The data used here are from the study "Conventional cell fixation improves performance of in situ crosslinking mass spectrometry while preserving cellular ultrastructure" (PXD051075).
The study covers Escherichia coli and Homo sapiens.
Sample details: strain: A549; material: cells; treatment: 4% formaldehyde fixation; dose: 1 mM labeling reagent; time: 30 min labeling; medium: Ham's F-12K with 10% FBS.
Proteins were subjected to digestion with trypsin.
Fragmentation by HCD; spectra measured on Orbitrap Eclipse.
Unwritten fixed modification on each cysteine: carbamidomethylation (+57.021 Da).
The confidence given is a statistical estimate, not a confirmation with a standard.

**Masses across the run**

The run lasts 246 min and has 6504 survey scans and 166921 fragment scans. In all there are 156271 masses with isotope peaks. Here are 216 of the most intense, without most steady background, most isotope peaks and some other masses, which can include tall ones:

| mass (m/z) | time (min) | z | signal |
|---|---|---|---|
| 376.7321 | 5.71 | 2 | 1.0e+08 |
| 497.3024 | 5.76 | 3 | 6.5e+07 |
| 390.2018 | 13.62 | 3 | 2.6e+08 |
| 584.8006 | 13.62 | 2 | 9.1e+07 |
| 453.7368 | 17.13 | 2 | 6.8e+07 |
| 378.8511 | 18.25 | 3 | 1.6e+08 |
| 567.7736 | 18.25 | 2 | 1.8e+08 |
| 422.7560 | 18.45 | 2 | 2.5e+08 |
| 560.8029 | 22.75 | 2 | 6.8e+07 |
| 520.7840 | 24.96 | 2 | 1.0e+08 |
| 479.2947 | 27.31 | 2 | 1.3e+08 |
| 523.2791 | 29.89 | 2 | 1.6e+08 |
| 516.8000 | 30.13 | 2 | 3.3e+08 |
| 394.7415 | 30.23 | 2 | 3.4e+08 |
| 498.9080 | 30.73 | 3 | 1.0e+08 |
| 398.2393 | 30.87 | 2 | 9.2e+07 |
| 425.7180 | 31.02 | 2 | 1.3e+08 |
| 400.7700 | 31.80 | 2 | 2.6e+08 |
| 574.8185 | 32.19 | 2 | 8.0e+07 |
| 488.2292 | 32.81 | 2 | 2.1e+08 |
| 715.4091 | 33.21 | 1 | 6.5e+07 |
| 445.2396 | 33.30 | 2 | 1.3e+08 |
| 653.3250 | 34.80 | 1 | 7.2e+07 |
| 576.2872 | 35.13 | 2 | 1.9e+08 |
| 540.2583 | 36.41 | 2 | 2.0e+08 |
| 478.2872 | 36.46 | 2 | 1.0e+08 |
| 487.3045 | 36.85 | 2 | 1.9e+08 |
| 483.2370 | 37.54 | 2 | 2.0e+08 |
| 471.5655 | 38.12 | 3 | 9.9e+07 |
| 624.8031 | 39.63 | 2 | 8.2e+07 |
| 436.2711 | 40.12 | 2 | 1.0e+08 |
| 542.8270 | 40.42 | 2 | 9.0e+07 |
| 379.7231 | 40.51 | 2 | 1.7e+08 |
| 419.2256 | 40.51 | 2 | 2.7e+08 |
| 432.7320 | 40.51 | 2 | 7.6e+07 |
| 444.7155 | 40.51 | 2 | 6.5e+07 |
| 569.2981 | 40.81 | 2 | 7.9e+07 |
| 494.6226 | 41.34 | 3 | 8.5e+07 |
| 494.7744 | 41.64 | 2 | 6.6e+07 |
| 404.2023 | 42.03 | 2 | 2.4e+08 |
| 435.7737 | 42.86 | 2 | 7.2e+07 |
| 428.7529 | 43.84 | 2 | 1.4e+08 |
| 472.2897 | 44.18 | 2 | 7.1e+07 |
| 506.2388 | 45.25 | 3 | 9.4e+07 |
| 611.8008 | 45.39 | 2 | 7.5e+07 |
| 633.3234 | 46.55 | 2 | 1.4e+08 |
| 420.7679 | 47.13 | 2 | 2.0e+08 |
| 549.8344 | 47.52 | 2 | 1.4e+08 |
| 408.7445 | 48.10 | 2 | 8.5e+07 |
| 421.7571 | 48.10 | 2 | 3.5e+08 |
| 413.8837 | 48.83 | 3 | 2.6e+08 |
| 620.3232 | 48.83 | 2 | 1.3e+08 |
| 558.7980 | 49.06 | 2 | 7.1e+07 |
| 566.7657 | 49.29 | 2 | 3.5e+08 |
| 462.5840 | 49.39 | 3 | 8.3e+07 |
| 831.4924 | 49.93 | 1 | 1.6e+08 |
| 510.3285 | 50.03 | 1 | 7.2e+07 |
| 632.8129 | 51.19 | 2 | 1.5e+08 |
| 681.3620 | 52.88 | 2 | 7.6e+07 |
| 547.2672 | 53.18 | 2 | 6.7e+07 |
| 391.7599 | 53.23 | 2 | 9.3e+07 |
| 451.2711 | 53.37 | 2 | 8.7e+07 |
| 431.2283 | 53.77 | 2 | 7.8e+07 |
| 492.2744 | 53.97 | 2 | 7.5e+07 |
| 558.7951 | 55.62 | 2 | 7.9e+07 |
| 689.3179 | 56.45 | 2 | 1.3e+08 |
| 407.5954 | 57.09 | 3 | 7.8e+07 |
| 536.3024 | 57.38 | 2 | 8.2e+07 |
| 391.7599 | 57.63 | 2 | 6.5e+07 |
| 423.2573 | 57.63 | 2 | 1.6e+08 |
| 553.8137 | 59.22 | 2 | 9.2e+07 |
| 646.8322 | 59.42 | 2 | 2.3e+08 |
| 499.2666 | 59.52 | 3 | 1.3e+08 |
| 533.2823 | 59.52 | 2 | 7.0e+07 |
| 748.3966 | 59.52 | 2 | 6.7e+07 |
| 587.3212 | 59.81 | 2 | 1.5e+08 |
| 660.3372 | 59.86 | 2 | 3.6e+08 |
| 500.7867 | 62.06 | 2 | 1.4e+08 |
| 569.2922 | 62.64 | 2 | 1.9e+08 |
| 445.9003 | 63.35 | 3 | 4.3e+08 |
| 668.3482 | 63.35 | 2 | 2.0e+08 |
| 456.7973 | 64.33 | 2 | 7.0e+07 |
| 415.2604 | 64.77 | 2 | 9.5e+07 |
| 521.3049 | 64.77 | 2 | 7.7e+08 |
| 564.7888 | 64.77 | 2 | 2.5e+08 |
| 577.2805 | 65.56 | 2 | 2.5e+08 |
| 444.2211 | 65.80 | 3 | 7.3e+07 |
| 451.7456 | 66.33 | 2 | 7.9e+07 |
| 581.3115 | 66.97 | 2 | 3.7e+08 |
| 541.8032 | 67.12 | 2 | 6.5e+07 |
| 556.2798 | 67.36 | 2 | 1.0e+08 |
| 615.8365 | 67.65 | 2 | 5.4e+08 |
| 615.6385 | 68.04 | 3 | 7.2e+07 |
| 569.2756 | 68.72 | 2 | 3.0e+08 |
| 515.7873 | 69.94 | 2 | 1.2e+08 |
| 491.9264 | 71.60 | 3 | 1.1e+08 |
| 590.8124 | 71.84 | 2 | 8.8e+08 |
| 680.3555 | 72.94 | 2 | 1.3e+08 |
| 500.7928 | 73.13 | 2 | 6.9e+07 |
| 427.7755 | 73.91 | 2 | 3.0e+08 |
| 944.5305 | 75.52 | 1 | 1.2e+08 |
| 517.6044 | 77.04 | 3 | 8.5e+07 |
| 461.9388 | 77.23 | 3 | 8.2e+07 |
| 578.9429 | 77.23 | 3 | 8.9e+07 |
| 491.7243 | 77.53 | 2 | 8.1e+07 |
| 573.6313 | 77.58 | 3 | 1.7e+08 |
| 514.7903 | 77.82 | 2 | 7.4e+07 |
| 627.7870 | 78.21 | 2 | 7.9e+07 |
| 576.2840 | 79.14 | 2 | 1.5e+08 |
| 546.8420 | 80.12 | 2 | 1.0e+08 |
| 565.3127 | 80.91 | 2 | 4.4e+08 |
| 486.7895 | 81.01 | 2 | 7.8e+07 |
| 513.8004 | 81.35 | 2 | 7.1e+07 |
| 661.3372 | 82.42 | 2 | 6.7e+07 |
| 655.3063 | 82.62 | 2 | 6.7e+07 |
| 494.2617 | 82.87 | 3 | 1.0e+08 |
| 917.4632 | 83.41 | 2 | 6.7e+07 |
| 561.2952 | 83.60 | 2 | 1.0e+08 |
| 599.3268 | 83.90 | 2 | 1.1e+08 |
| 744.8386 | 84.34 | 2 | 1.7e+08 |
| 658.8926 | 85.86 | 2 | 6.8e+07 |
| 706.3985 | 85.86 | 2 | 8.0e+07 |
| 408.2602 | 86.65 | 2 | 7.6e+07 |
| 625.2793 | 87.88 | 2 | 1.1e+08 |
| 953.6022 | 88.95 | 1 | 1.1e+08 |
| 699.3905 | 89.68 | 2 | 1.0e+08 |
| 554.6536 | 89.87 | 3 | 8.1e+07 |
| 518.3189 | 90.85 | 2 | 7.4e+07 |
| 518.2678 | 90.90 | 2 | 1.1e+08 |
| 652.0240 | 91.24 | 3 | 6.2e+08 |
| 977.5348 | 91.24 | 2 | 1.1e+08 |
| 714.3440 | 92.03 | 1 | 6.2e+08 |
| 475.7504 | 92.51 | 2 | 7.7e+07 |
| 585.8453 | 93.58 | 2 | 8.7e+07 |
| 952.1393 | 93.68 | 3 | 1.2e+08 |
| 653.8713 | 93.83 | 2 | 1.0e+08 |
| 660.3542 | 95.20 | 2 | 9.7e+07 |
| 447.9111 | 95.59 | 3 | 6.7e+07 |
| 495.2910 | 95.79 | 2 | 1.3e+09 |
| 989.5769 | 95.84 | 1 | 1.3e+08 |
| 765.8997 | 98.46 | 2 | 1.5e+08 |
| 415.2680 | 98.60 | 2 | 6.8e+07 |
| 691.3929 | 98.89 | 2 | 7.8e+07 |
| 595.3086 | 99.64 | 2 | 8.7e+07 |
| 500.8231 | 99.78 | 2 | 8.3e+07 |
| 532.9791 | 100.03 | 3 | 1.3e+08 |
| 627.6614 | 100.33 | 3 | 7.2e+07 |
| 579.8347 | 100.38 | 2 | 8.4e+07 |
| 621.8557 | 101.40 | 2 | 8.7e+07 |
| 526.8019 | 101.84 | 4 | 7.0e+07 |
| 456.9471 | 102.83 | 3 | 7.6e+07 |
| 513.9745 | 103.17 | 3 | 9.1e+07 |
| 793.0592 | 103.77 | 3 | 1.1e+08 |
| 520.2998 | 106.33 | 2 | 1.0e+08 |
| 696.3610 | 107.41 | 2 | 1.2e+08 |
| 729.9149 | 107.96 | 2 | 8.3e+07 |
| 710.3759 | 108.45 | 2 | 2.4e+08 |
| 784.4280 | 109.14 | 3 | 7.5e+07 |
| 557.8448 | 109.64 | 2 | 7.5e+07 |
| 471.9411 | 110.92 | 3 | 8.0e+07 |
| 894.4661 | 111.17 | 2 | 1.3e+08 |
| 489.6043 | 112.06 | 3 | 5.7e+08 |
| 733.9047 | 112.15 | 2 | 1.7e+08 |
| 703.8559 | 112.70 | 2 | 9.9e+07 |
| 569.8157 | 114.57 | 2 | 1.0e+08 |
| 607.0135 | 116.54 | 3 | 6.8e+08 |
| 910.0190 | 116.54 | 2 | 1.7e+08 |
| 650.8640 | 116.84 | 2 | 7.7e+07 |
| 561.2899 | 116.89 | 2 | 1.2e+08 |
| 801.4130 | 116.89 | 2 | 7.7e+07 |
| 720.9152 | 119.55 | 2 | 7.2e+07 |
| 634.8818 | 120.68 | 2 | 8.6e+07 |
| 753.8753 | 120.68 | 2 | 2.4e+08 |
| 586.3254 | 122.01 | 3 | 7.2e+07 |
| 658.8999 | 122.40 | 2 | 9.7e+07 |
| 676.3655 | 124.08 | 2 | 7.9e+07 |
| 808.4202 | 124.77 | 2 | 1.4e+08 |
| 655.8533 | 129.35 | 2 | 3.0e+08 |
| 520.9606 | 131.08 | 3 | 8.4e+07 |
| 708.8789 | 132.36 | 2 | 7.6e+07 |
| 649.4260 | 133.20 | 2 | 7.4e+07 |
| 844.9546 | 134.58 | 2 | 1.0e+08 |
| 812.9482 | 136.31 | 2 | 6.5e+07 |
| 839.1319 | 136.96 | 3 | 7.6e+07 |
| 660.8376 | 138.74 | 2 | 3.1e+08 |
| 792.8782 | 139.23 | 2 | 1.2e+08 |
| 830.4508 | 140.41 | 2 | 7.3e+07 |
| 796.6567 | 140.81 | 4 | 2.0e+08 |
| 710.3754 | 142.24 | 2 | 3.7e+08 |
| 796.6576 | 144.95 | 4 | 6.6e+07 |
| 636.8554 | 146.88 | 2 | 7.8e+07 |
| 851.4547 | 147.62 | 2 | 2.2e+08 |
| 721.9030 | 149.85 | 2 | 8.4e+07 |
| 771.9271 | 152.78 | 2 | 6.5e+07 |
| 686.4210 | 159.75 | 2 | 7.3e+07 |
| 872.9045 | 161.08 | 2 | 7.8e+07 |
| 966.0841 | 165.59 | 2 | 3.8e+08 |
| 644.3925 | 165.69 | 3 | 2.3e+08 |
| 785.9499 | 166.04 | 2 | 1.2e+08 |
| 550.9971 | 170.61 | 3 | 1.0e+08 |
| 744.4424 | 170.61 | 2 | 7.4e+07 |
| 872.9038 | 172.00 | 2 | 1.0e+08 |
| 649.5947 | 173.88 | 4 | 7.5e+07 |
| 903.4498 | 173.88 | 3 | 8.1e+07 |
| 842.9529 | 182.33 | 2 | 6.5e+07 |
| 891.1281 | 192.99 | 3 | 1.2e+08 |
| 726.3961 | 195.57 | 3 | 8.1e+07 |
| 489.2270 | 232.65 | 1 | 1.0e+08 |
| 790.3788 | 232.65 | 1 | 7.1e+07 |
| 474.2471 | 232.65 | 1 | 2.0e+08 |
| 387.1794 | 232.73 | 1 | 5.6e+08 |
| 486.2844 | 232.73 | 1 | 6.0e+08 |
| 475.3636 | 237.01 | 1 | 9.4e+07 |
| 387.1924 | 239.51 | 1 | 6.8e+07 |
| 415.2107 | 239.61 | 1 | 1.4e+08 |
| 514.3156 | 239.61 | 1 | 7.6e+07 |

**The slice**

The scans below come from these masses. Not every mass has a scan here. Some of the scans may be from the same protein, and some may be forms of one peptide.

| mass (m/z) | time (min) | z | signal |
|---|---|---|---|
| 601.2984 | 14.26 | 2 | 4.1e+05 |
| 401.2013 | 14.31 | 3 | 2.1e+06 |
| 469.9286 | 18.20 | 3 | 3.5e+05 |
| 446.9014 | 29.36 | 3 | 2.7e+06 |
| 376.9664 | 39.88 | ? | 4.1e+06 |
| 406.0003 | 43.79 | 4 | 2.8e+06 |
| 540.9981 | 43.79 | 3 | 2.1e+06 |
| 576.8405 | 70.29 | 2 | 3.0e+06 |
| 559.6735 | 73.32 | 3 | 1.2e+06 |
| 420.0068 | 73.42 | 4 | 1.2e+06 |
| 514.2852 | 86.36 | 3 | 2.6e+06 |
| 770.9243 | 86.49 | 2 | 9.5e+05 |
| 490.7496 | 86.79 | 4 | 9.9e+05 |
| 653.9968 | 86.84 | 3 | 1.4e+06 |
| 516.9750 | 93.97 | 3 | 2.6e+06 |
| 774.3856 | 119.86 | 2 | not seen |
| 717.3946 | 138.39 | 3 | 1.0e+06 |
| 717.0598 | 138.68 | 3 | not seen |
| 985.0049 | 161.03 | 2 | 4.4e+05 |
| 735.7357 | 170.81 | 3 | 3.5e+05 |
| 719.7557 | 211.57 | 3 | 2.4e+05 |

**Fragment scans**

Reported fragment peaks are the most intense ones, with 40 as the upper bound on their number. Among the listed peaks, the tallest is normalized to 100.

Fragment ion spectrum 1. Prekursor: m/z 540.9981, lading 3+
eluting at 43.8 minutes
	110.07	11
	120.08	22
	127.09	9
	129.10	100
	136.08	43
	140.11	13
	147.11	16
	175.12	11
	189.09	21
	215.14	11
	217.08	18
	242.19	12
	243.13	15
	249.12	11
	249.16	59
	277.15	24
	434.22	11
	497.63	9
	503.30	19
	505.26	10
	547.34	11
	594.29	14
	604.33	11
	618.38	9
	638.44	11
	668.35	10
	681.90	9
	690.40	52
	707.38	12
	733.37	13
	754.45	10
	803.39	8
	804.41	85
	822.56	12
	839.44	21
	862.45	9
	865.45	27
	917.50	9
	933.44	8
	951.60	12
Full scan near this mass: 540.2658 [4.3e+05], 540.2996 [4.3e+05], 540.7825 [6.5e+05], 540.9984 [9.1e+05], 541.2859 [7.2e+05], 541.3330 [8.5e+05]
Sequence: LKGSGNLEAIHIIKK, very high, 99%
Source protein: T-complex protein 1 subunit beta (CCT2, P78371)
Assignments: y1 = 147.11, y5 = 638.44, y7 = 822.56, y8 = 951.60, y11^2+ = 618.38, y13^2+ = 690.40, y14^2+ = 754.45, y14^3+ = 503.30, b2 = 242.19, y1-H2O = 129.10, y13-NH3^2+ = 681.90, imm H = 110.07
Probably co-isolated: YLAEVATGEK [z=2] - b2 = 277.15, y4 = 434.22, y5 = 505.26, y6 = 604.33, y7 = 733.37, y8 = 804.41, y9 = 917.50

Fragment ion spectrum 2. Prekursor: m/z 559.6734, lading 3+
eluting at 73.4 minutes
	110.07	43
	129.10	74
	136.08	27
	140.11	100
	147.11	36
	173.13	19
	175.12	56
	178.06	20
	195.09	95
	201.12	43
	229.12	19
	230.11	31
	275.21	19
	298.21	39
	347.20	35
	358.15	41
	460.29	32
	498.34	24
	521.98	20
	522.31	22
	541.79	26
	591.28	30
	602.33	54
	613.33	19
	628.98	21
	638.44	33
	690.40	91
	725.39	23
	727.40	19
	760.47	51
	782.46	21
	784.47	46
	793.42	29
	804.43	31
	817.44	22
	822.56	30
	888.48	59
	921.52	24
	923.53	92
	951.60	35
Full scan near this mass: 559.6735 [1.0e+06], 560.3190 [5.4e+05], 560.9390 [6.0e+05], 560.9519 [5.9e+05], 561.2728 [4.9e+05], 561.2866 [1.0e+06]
Relative to scan 1, this peptide measures about 56.03 Da heavier. The peaks in common include scan 1's y1, y5, y7, y8 and y13^2+. Moved by the same mass, divided by the ion's charge: scan 1's b2 to 298.21, y14^2+ to 782.46, y14^3+ to 521.98.
Sequence: LK[Propionyl]GSGNLEAIHIIKK, high, 90%
Source protein: T-complex protein 1 subunit beta (CCT2, P78371)
Assignments: y1 = 147.11, y2 = 275.21, y5 = 638.44, y7 = 822.56, y8 = 951.60, y13^2+ = 690.40, y14^2+ = 782.46, y14^3+ = 521.98, b2 = 298.21, b6 = 613.33, y1-H2O = 129.10, imm H = 110.07, y14^3+ isotope = 522.31

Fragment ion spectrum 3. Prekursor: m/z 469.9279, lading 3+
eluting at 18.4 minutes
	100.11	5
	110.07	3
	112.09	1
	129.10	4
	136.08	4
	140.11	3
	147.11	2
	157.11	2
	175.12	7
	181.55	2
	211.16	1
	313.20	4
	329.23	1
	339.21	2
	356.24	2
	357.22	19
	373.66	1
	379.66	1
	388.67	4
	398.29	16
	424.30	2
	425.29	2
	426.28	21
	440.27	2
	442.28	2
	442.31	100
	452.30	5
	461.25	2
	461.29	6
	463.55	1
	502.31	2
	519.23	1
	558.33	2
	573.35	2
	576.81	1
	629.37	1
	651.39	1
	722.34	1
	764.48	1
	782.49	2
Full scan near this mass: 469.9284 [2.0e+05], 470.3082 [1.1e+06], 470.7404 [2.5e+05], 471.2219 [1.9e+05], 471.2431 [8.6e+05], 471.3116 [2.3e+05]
Sequence: AK[Propionyl]HAEELAAQKR, very low, 35%
Source protein: Cyclin-T1 (CCNT1, O60563), if the peptide is right
Assignments: y1 = 175.12, y4 = 502.31, y5 = 573.35, y10^2+ = 576.81, b6 = 722.34, y1-H2O = 157.11, imm H = 110.07, imm R-NH3 = 112.09

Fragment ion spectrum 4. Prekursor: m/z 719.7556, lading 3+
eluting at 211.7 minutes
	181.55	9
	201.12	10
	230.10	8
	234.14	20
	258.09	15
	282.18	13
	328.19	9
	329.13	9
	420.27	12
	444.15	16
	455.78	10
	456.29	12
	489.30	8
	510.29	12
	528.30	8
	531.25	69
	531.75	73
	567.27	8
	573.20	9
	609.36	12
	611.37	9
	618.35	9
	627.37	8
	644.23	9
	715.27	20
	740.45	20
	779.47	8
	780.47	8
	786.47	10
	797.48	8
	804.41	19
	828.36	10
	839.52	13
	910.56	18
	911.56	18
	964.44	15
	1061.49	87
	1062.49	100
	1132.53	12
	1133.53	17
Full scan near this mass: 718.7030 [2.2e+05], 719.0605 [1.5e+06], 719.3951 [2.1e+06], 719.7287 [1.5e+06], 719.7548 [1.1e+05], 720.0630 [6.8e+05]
Sequence: LTSFIGAIAIGDLVKSTLGPK[Propionyl], very low, 30%
Source protein: T-complex protein 1 subunit beta (CCT2, P78371), if the peptide is right
Assignments: y7 = 786.47, y2-H2O = 282.18

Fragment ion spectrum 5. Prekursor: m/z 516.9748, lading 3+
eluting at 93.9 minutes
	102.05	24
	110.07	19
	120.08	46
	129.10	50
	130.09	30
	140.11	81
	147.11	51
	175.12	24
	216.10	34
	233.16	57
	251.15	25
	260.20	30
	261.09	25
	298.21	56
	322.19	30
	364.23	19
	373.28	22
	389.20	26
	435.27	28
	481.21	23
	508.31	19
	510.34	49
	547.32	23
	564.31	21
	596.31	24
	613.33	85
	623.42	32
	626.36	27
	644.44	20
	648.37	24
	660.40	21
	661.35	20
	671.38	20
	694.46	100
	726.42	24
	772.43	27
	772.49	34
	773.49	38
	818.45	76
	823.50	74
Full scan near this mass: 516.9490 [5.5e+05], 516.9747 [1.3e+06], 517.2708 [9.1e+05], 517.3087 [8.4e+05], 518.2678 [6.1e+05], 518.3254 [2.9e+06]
Sequence: LK[Propionyl]GSGNLEAIHIIK, very low, 35%
Source protein: T-complex protein 1 subunit beta (CCT2, P78371), if the peptide is right
Assignments: y1 = 147.11, y2 = 260.20, y3 = 373.28, y4 = 510.34, y5 = 623.42, y6 = 694.46, y7 = 823.50, y12^2+ = 626.36, b2 = 298.21, b6 = 613.33, b7 = 726.42, y1-H2O = 129.10, y1-NH3 = 130.09, b6-NH3 = 596.31, int. IH = 251.15, int. AIH = 322.19, int. IHI = 364.23, int. AIHI = 435.27, imm E = 102.05, imm H = 110.07

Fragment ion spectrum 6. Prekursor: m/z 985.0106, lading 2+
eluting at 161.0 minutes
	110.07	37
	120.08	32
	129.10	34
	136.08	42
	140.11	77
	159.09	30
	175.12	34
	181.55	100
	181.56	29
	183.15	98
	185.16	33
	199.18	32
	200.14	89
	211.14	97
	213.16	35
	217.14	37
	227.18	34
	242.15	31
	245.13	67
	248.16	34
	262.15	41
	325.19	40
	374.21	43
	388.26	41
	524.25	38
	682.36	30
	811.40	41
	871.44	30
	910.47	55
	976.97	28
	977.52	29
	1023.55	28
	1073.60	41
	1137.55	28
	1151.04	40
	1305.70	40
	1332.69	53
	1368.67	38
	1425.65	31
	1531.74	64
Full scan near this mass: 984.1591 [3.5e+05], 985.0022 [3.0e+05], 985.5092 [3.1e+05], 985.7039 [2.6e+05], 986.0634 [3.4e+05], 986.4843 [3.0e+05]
Sequence: SLHDALCVLAQTVK[Propionyl]DSR, low, 40%
Source protein: T-complex protein 1 subunit beta (CCT2, P78371), if the peptide is right
Assignments: y1 = 175.12, y2 = 262.15, y9 = 1073.60, y11 = 1332.69, b5 = 524.25, imm H = 110.07

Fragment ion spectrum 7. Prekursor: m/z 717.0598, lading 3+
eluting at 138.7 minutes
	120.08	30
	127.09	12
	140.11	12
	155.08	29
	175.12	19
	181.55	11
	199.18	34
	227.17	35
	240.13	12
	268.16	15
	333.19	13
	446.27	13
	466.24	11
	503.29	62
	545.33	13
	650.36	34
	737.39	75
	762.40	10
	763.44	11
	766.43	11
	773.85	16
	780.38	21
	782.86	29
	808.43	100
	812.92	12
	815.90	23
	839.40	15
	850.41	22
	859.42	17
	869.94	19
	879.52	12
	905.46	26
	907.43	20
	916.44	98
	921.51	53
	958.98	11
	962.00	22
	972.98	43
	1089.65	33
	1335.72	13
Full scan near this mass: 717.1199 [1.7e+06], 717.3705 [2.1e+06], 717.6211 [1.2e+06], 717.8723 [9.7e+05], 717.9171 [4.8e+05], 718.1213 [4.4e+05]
Sequence: ILIANTGMDTDKIK[Propionyl]IFGSR, moderate, 80%
Source protein: T-complex protein 1 subunit beta (CCT2, P78371), if the peptide is right
Assignments: y1 = 175.12, y4 = 466.24, y6 = 763.44, y11 = 1335.72, y13^2+ = 762.40, y14^2+ = 812.92, y15^2+ = 869.94, y16^2+ = 905.46, y17^2+ = 962.00, b2 = 227.17, a2 = 199.18, imm F = 120.08

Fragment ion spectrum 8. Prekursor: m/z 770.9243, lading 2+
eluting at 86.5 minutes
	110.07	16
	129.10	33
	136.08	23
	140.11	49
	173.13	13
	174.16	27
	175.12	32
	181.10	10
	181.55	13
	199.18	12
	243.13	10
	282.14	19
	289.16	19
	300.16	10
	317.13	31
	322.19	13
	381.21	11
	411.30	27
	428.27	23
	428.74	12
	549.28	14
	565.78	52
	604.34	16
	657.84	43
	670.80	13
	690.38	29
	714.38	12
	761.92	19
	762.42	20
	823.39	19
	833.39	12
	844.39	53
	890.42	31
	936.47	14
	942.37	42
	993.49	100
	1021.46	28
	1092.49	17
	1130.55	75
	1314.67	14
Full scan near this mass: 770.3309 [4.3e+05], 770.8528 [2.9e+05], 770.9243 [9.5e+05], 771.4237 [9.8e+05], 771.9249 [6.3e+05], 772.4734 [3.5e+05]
Sequence: ILK[Propionyl]HGINCFINR, high, 90%
Source protein: T-complex protein 1 subunit beta (CCT2, P78371)
Assignments: y1 = 175.12, y2 = 289.16, y6 = 823.39, y7 = 936.47, y8 = 993.49, y9 = 1130.55, y9^2+ = 565.78, y10 = 1314.67, y10^2+ = 657.84, y11^2+ = 714.38, b3 = 411.30, a2 = 199.18, p-H2O^2+ = 761.92, p-NH3^2+ = 762.42, int. K[Propionyl]H = 322.19, imm H = 110.07

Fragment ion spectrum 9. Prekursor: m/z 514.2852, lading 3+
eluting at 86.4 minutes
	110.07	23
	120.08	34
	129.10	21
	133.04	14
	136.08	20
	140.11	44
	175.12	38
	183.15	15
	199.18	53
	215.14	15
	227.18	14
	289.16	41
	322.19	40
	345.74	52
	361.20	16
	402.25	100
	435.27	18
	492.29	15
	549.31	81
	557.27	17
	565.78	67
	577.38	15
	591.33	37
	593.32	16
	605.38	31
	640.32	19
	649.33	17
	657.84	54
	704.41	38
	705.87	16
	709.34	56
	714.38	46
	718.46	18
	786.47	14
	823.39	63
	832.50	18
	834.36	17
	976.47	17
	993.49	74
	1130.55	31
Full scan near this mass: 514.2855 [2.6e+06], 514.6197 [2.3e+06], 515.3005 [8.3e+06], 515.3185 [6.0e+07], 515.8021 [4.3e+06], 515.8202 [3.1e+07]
The same neutral mass as scan 8, at another charge and at about the same time. Shared peaks include scan 8's y1, y2, y6, y8, y9, y9^2+, y10^2+ and y11^2+.
Sequence: ILK[Propionyl]HGINCFINR, high, 90%
Source protein: T-complex protein 1 subunit beta (CCT2, P78371)
Assignments: y1 = 175.12, y2 = 289.16, y3 = 402.25, y4 = 549.31, y5 = 709.34, y6 = 823.39, y8 = 993.49, y9 = 1130.55, y9^2+ = 565.78, y10^2+ = 657.84, y11^2+ = 714.38, b2 = 227.18, b5 = 605.38, b6 = 718.46, b7 = 832.50, y8-NH3 = 976.47, y9-NH3^2+ = 557.27, y10-NH3^2+ = 649.33, y11-NH3^2+ = 705.87, a2 = 199.18, a5 = 577.38, int. K[Propionyl]H = 322.19, int. LK[Propionyl]H = 435.27, int. LK[Propionyl]HG = 492.29, imm H = 110.07, imm F = 120.08, imm C(cam) = 133.04

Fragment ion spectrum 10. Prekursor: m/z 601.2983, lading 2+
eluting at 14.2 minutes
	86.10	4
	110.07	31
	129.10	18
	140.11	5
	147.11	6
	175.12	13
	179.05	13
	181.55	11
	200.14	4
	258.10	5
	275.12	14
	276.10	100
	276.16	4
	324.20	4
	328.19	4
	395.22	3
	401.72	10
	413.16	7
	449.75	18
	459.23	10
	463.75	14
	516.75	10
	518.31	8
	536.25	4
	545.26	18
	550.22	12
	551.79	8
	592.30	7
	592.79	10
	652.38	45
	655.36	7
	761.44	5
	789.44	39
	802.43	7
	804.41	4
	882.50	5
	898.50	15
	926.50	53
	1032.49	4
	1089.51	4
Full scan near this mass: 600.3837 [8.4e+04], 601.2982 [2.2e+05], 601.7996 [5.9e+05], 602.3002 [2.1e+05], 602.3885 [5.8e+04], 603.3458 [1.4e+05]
Sequence: K[Propionyl]RVPDHHPC, moderate, 75%
Source protein: T-complex protein 1 subunit beta (CCT2, P78371), if the peptide is right
Assignments: y1 = 179.05, y2 = 276.10, y3 = 413.16, y4 = 550.22, b5 = 652.38, b6 = 789.44, b6^2+ = 395.22, b7 = 926.50, b7^2+ = 463.75, b2-NH3 = 324.20, a6 = 761.44, a7 = 898.50, p-H2O^2+ = 592.30, int. HH = 275.12, imm H = 110.07, p-H2O^2+ isotope = 592.79

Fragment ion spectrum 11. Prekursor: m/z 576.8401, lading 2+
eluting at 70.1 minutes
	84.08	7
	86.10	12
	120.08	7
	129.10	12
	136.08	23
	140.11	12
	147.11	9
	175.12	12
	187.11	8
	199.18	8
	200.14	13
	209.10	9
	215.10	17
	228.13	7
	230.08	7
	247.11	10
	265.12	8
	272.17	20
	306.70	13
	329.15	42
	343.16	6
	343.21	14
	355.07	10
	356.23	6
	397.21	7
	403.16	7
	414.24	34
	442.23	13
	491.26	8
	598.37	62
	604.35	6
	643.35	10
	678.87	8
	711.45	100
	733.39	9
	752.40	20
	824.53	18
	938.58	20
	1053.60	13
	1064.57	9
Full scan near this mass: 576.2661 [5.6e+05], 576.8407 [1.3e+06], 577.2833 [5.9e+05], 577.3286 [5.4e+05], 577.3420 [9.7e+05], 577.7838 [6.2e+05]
Sequence: VDNIIK[Propionyl]AAPR, high, 90%
Source protein: T-complex protein 1 subunit beta (CCT2, P78371)
Assignments: y1 = 175.12, y2 = 272.17, y3 = 343.21, y4 = 414.24, y5 = 598.37, y6 = 711.45, y6^2+ = 356.23, y7 = 824.53, y8 = 938.58, y9 = 1053.60, b2 = 215.10, b3 = 329.15, b4 = 442.23, a2 = 187.11, int. NI-CO = 200.14, int. NI = 228.13, int. DN = 230.08, int. DNI = 343.16, imm L/I = 86.10

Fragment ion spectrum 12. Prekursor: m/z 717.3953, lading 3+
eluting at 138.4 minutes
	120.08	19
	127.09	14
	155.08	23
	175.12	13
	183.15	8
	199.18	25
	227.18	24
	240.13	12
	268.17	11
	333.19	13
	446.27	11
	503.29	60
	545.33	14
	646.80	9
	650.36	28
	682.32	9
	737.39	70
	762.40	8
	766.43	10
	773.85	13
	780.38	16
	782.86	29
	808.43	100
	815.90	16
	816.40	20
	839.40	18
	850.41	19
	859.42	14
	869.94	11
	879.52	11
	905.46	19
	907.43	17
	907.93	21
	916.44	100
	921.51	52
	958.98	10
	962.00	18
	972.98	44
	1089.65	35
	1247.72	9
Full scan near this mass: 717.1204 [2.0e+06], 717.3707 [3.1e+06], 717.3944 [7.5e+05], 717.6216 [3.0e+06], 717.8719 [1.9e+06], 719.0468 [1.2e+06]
Sequence: ILIANTGMDTDK[Propionyl]IKIFGSR via the M+1 peak, very low, 25% / ILIANTGMDTDKIK[Propionyl]IFGSR via the M+1 peak, very low, 10%
Source protein: T-complex protein 1 subunit beta (CCT2, P78371), if the peptide is right
Assignments (best match): y1 = 175.12, y13^2+ = 762.40, y15^2+ = 869.94, y16^2+ = 905.46, y17^2+ = 962.00, b2 = 227.18, a2 = 199.18, imm F = 120.08

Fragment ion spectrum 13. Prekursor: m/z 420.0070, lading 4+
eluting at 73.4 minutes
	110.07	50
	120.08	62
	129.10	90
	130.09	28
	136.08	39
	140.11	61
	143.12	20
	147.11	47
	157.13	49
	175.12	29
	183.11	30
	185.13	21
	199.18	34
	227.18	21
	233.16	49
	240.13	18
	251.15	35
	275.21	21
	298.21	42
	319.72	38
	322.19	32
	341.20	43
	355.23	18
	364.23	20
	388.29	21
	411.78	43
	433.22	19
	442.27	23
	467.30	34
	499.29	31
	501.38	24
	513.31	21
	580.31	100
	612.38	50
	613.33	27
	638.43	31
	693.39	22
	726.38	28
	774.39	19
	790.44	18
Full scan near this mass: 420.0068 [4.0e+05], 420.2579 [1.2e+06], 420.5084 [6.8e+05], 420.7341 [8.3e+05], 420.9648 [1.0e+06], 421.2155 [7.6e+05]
The same neutral mass as scan 2, at another charge and at about the same time. The peaks in common include scan 2's b2, b6, y1, y2 and y5.
Sequence: LK[Propionyl]GSGNLEAIHIIKK, moderate, 75%
Source protein: T-complex protein 1 subunit beta (CCT2, P78371), if the peptide is right
Assignments: y1 = 147.11, y2 = 275.21, y3 = 388.29, y4 = 501.38, y5 = 638.43, y5^2+ = 319.72, y7^2+ = 411.78, b2 = 298.21, b3 = 355.23, b4 = 442.27, b5 = 499.29, b6 = 613.33, y1-H2O = 129.10, y1-NH3 = 130.09, y8-H2O^2+ = 467.30, b11-NH3^2+ = 580.31, b13-NH3^2+ = 693.39, int. AI-CO = 157.13, int. AI = 185.13, int. II-CO = 199.18, int. II = 227.18, int. IH = 251.15, int. AIH = 322.19, int. IHI = 364.23, imm H = 110.07

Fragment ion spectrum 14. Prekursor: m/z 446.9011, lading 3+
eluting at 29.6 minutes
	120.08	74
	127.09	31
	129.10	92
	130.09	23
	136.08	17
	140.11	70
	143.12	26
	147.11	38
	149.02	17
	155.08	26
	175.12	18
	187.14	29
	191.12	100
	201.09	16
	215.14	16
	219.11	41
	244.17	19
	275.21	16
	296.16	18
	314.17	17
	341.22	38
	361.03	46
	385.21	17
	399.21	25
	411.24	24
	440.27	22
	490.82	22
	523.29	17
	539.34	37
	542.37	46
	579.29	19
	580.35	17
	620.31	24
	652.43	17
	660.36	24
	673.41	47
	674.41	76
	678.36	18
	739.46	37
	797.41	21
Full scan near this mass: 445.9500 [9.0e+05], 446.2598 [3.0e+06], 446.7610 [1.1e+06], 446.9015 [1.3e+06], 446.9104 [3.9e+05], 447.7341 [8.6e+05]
Sequence: VAEIEHAEK[Propionyl]EK, very low, 35%
Source protein: T-complex protein 1 subunit beta (CCT2, P78371), if the peptide is right
Assignments: y1 = 147.11, y5 = 660.36, y6 = 797.41, y6^2+ = 399.21, y10^2+ = 620.31, y1-H2O = 129.10, y1-NH3 = 130.09, a2 = 143.12

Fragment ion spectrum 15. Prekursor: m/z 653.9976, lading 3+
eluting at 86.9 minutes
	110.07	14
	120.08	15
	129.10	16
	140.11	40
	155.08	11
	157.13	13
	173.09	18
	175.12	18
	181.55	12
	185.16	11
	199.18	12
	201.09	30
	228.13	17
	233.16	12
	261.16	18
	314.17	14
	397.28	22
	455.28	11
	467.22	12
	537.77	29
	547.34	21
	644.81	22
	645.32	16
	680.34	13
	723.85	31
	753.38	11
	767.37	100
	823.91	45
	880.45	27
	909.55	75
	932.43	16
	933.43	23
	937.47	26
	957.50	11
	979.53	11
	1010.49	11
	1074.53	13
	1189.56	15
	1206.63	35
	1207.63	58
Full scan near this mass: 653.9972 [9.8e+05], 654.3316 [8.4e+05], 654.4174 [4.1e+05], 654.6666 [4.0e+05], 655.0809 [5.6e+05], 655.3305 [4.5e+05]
Sequence: EALLSSAVDHGSDEVKFR, very high, 99%
Source protein: T-complex protein 1 subunit beta (CCT2, P78371)
Assignments: y1 = 175.12, y7 = 880.45, y8 = 937.47, y9 = 1074.53, y9^2+ = 537.77, y10 = 1189.56, y12^2+ = 680.34, y13^2+ = 723.85, y14^2+ = 767.37, y15^2+ = 823.91, b2 = 201.09, b3 = 314.17, a2 = 173.09, imm H = 110.07, imm F = 120.08

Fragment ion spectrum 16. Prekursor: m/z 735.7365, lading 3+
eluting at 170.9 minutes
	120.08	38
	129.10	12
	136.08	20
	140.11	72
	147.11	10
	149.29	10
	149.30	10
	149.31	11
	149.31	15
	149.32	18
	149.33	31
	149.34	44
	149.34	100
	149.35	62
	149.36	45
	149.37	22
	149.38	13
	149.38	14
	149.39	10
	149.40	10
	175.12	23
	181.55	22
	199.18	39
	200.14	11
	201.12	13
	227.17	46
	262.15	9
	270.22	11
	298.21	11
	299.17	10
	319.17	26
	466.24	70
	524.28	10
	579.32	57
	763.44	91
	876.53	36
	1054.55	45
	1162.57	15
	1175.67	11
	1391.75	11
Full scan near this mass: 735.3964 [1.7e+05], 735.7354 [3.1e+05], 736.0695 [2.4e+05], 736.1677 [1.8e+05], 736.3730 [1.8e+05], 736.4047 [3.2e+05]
Sequence: ILIANTGMDTDK[Propionyl]IK[Propionyl]IFGSR, high, 90%
Source protein: T-complex protein 1 subunit beta (CCT2, P78371)
Assignments: y1 = 175.12, y2 = 262.15, y3 = 319.17, y4 = 466.24, y5 = 579.32, y6 = 763.44, y7 = 876.53, y9 = 1175.67, y11 = 1391.75, b2 = 227.17, a2 = 199.18, int. K[Propionyl]I-CO = 270.22, int. K[Propionyl]I = 298.21, int. IAN = 299.17, imm F = 120.08

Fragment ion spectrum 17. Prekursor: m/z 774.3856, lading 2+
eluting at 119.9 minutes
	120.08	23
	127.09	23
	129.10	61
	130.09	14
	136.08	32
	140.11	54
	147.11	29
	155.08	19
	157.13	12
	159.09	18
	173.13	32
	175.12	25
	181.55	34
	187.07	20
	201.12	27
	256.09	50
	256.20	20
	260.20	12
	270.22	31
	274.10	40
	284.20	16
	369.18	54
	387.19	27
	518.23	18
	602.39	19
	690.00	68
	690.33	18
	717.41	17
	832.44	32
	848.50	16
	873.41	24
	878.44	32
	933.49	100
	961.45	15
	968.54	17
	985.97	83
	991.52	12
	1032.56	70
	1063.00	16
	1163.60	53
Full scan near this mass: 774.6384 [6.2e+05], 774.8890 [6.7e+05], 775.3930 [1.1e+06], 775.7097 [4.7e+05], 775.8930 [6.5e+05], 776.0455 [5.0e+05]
Sequence: DASLM[Oxidation]VTN[Ammonia-loss]DGATILK, moderate, 70%
Source protein: T-complex protein 1 subunit beta (CCT2, P78371), if the peptide is right
Assignments: y1 = 147.11, y2 = 260.20, y6 = 602.39, y7 = 717.41, b2 = 187.07, b3 = 274.10, b4 = 387.19, y1-H2O = 129.10, y1-NH3 = 130.09, b3-H2O = 256.09, b4-H2O = 369.18

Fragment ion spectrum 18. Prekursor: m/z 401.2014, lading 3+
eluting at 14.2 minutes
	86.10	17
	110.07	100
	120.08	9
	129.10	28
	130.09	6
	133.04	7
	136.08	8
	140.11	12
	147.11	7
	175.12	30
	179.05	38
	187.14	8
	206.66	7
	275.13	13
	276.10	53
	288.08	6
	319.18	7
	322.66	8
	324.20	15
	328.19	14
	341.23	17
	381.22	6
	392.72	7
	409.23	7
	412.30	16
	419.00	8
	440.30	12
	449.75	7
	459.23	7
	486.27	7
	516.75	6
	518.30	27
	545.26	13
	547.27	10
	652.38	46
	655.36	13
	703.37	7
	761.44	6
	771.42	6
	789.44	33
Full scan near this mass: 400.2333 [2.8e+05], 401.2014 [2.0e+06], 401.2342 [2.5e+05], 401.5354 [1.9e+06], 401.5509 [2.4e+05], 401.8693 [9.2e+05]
Sequence: K[Propionyl]RVPDHHPC, moderate, 65% / [Propionyl]-KRVPDHHPC, very low, 20%
Source protein: T-complex protein 1 subunit beta (CCT2, P78371)
Assignments (best match): y1 = 179.05, y2 = 276.10, b2 = 341.23, b3 = 440.30, b5 = 652.38, b6 = 789.44, b2-NH3 = 324.20, b6-H2O = 771.42, a3 = 412.30, a6 = 761.44, int. HH = 275.13, imm H = 110.07, imm C(cam) = 133.04

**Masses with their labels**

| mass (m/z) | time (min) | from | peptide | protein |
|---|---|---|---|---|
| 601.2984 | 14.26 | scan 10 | K[Propionyl]RVPDHHPC (uncertain) | CCT2, if the peptide is right |
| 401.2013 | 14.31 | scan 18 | K[Propionyl]RVPDHHPC (site uncertain) | CCT2 |
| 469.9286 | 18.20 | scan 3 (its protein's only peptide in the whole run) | AK[Propionyl]HAEELAAQKR (only a guess) | CCNT1, if the peptide is right (rests on one peptide) |
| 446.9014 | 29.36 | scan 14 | VAEIEHAEK[Propionyl]EK (only a guess) | CCT2, if the peptide is right |
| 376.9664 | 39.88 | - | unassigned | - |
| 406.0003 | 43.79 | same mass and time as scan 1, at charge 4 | LKGSGNLEAIHIIKK | CCT2 |
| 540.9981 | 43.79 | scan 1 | LKGSGNLEAIHIIKK | CCT2 |
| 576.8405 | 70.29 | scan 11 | VDNIIK[Propionyl]AAPR | CCT2 |
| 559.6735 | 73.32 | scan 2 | LK[Propionyl]GSGNLEAIHIIKK | CCT2 |
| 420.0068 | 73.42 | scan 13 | LK[Propionyl]GSGNLEAIHIIKK (uncertain) | CCT2, if the peptide is right |
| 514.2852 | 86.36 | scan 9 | ILK[Propionyl]HGINCFINR | CCT2 |
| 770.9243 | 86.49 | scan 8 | ILK[Propionyl]HGINCFINR | CCT2 |
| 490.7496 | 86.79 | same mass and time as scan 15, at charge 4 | EALLSSAVDHGSDEVKFR | CCT2 |
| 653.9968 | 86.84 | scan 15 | EALLSSAVDHGSDEVKFR | CCT2 |
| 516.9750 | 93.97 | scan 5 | LK[Propionyl]GSGNLEAIHIIK (only a guess) | CCT2, if the peptide is right |
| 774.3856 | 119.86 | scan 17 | DASLM[Oxidation]VTN[Ammonia-loss]DGATILK (uncertain) | CCT2, if the peptide is right |
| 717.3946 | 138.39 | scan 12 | ILIANTGMDTDK[Propionyl]IKIFGSR via the M+1 peak (only a guess) | CCT2, if the peptide is right |
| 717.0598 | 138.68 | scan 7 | ILIANTGMDTDKIK[Propionyl]IFGSR (uncertain) | CCT2, if the peptide is right |
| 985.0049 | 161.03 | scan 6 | SLHDALCVLAQTVK[Propionyl]DSR (only a guess) | CCT2, if the peptide is right |
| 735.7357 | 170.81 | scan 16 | ILIANTGMDTDK[Propionyl]IK[Propionyl]IFGSR | CCT2 |
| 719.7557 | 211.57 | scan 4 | LTSFIGAIAIGDLVKSTLGPK[Propionyl] (only a guess) | CCT2, if the peptide is right |

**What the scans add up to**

- Scans 1, 2, 8, 9, 11, 15, 16 and 18: 6 peptides of T-complex protein 1 subunit beta (CCT2, P78371). These scans cover residues 139-156, 190-204, 237-255, 282-293 and 517-535 of its 535 residues. Scans 4, 5, 6, 7, 10, 12, 13, 14 and 17 may belong here too.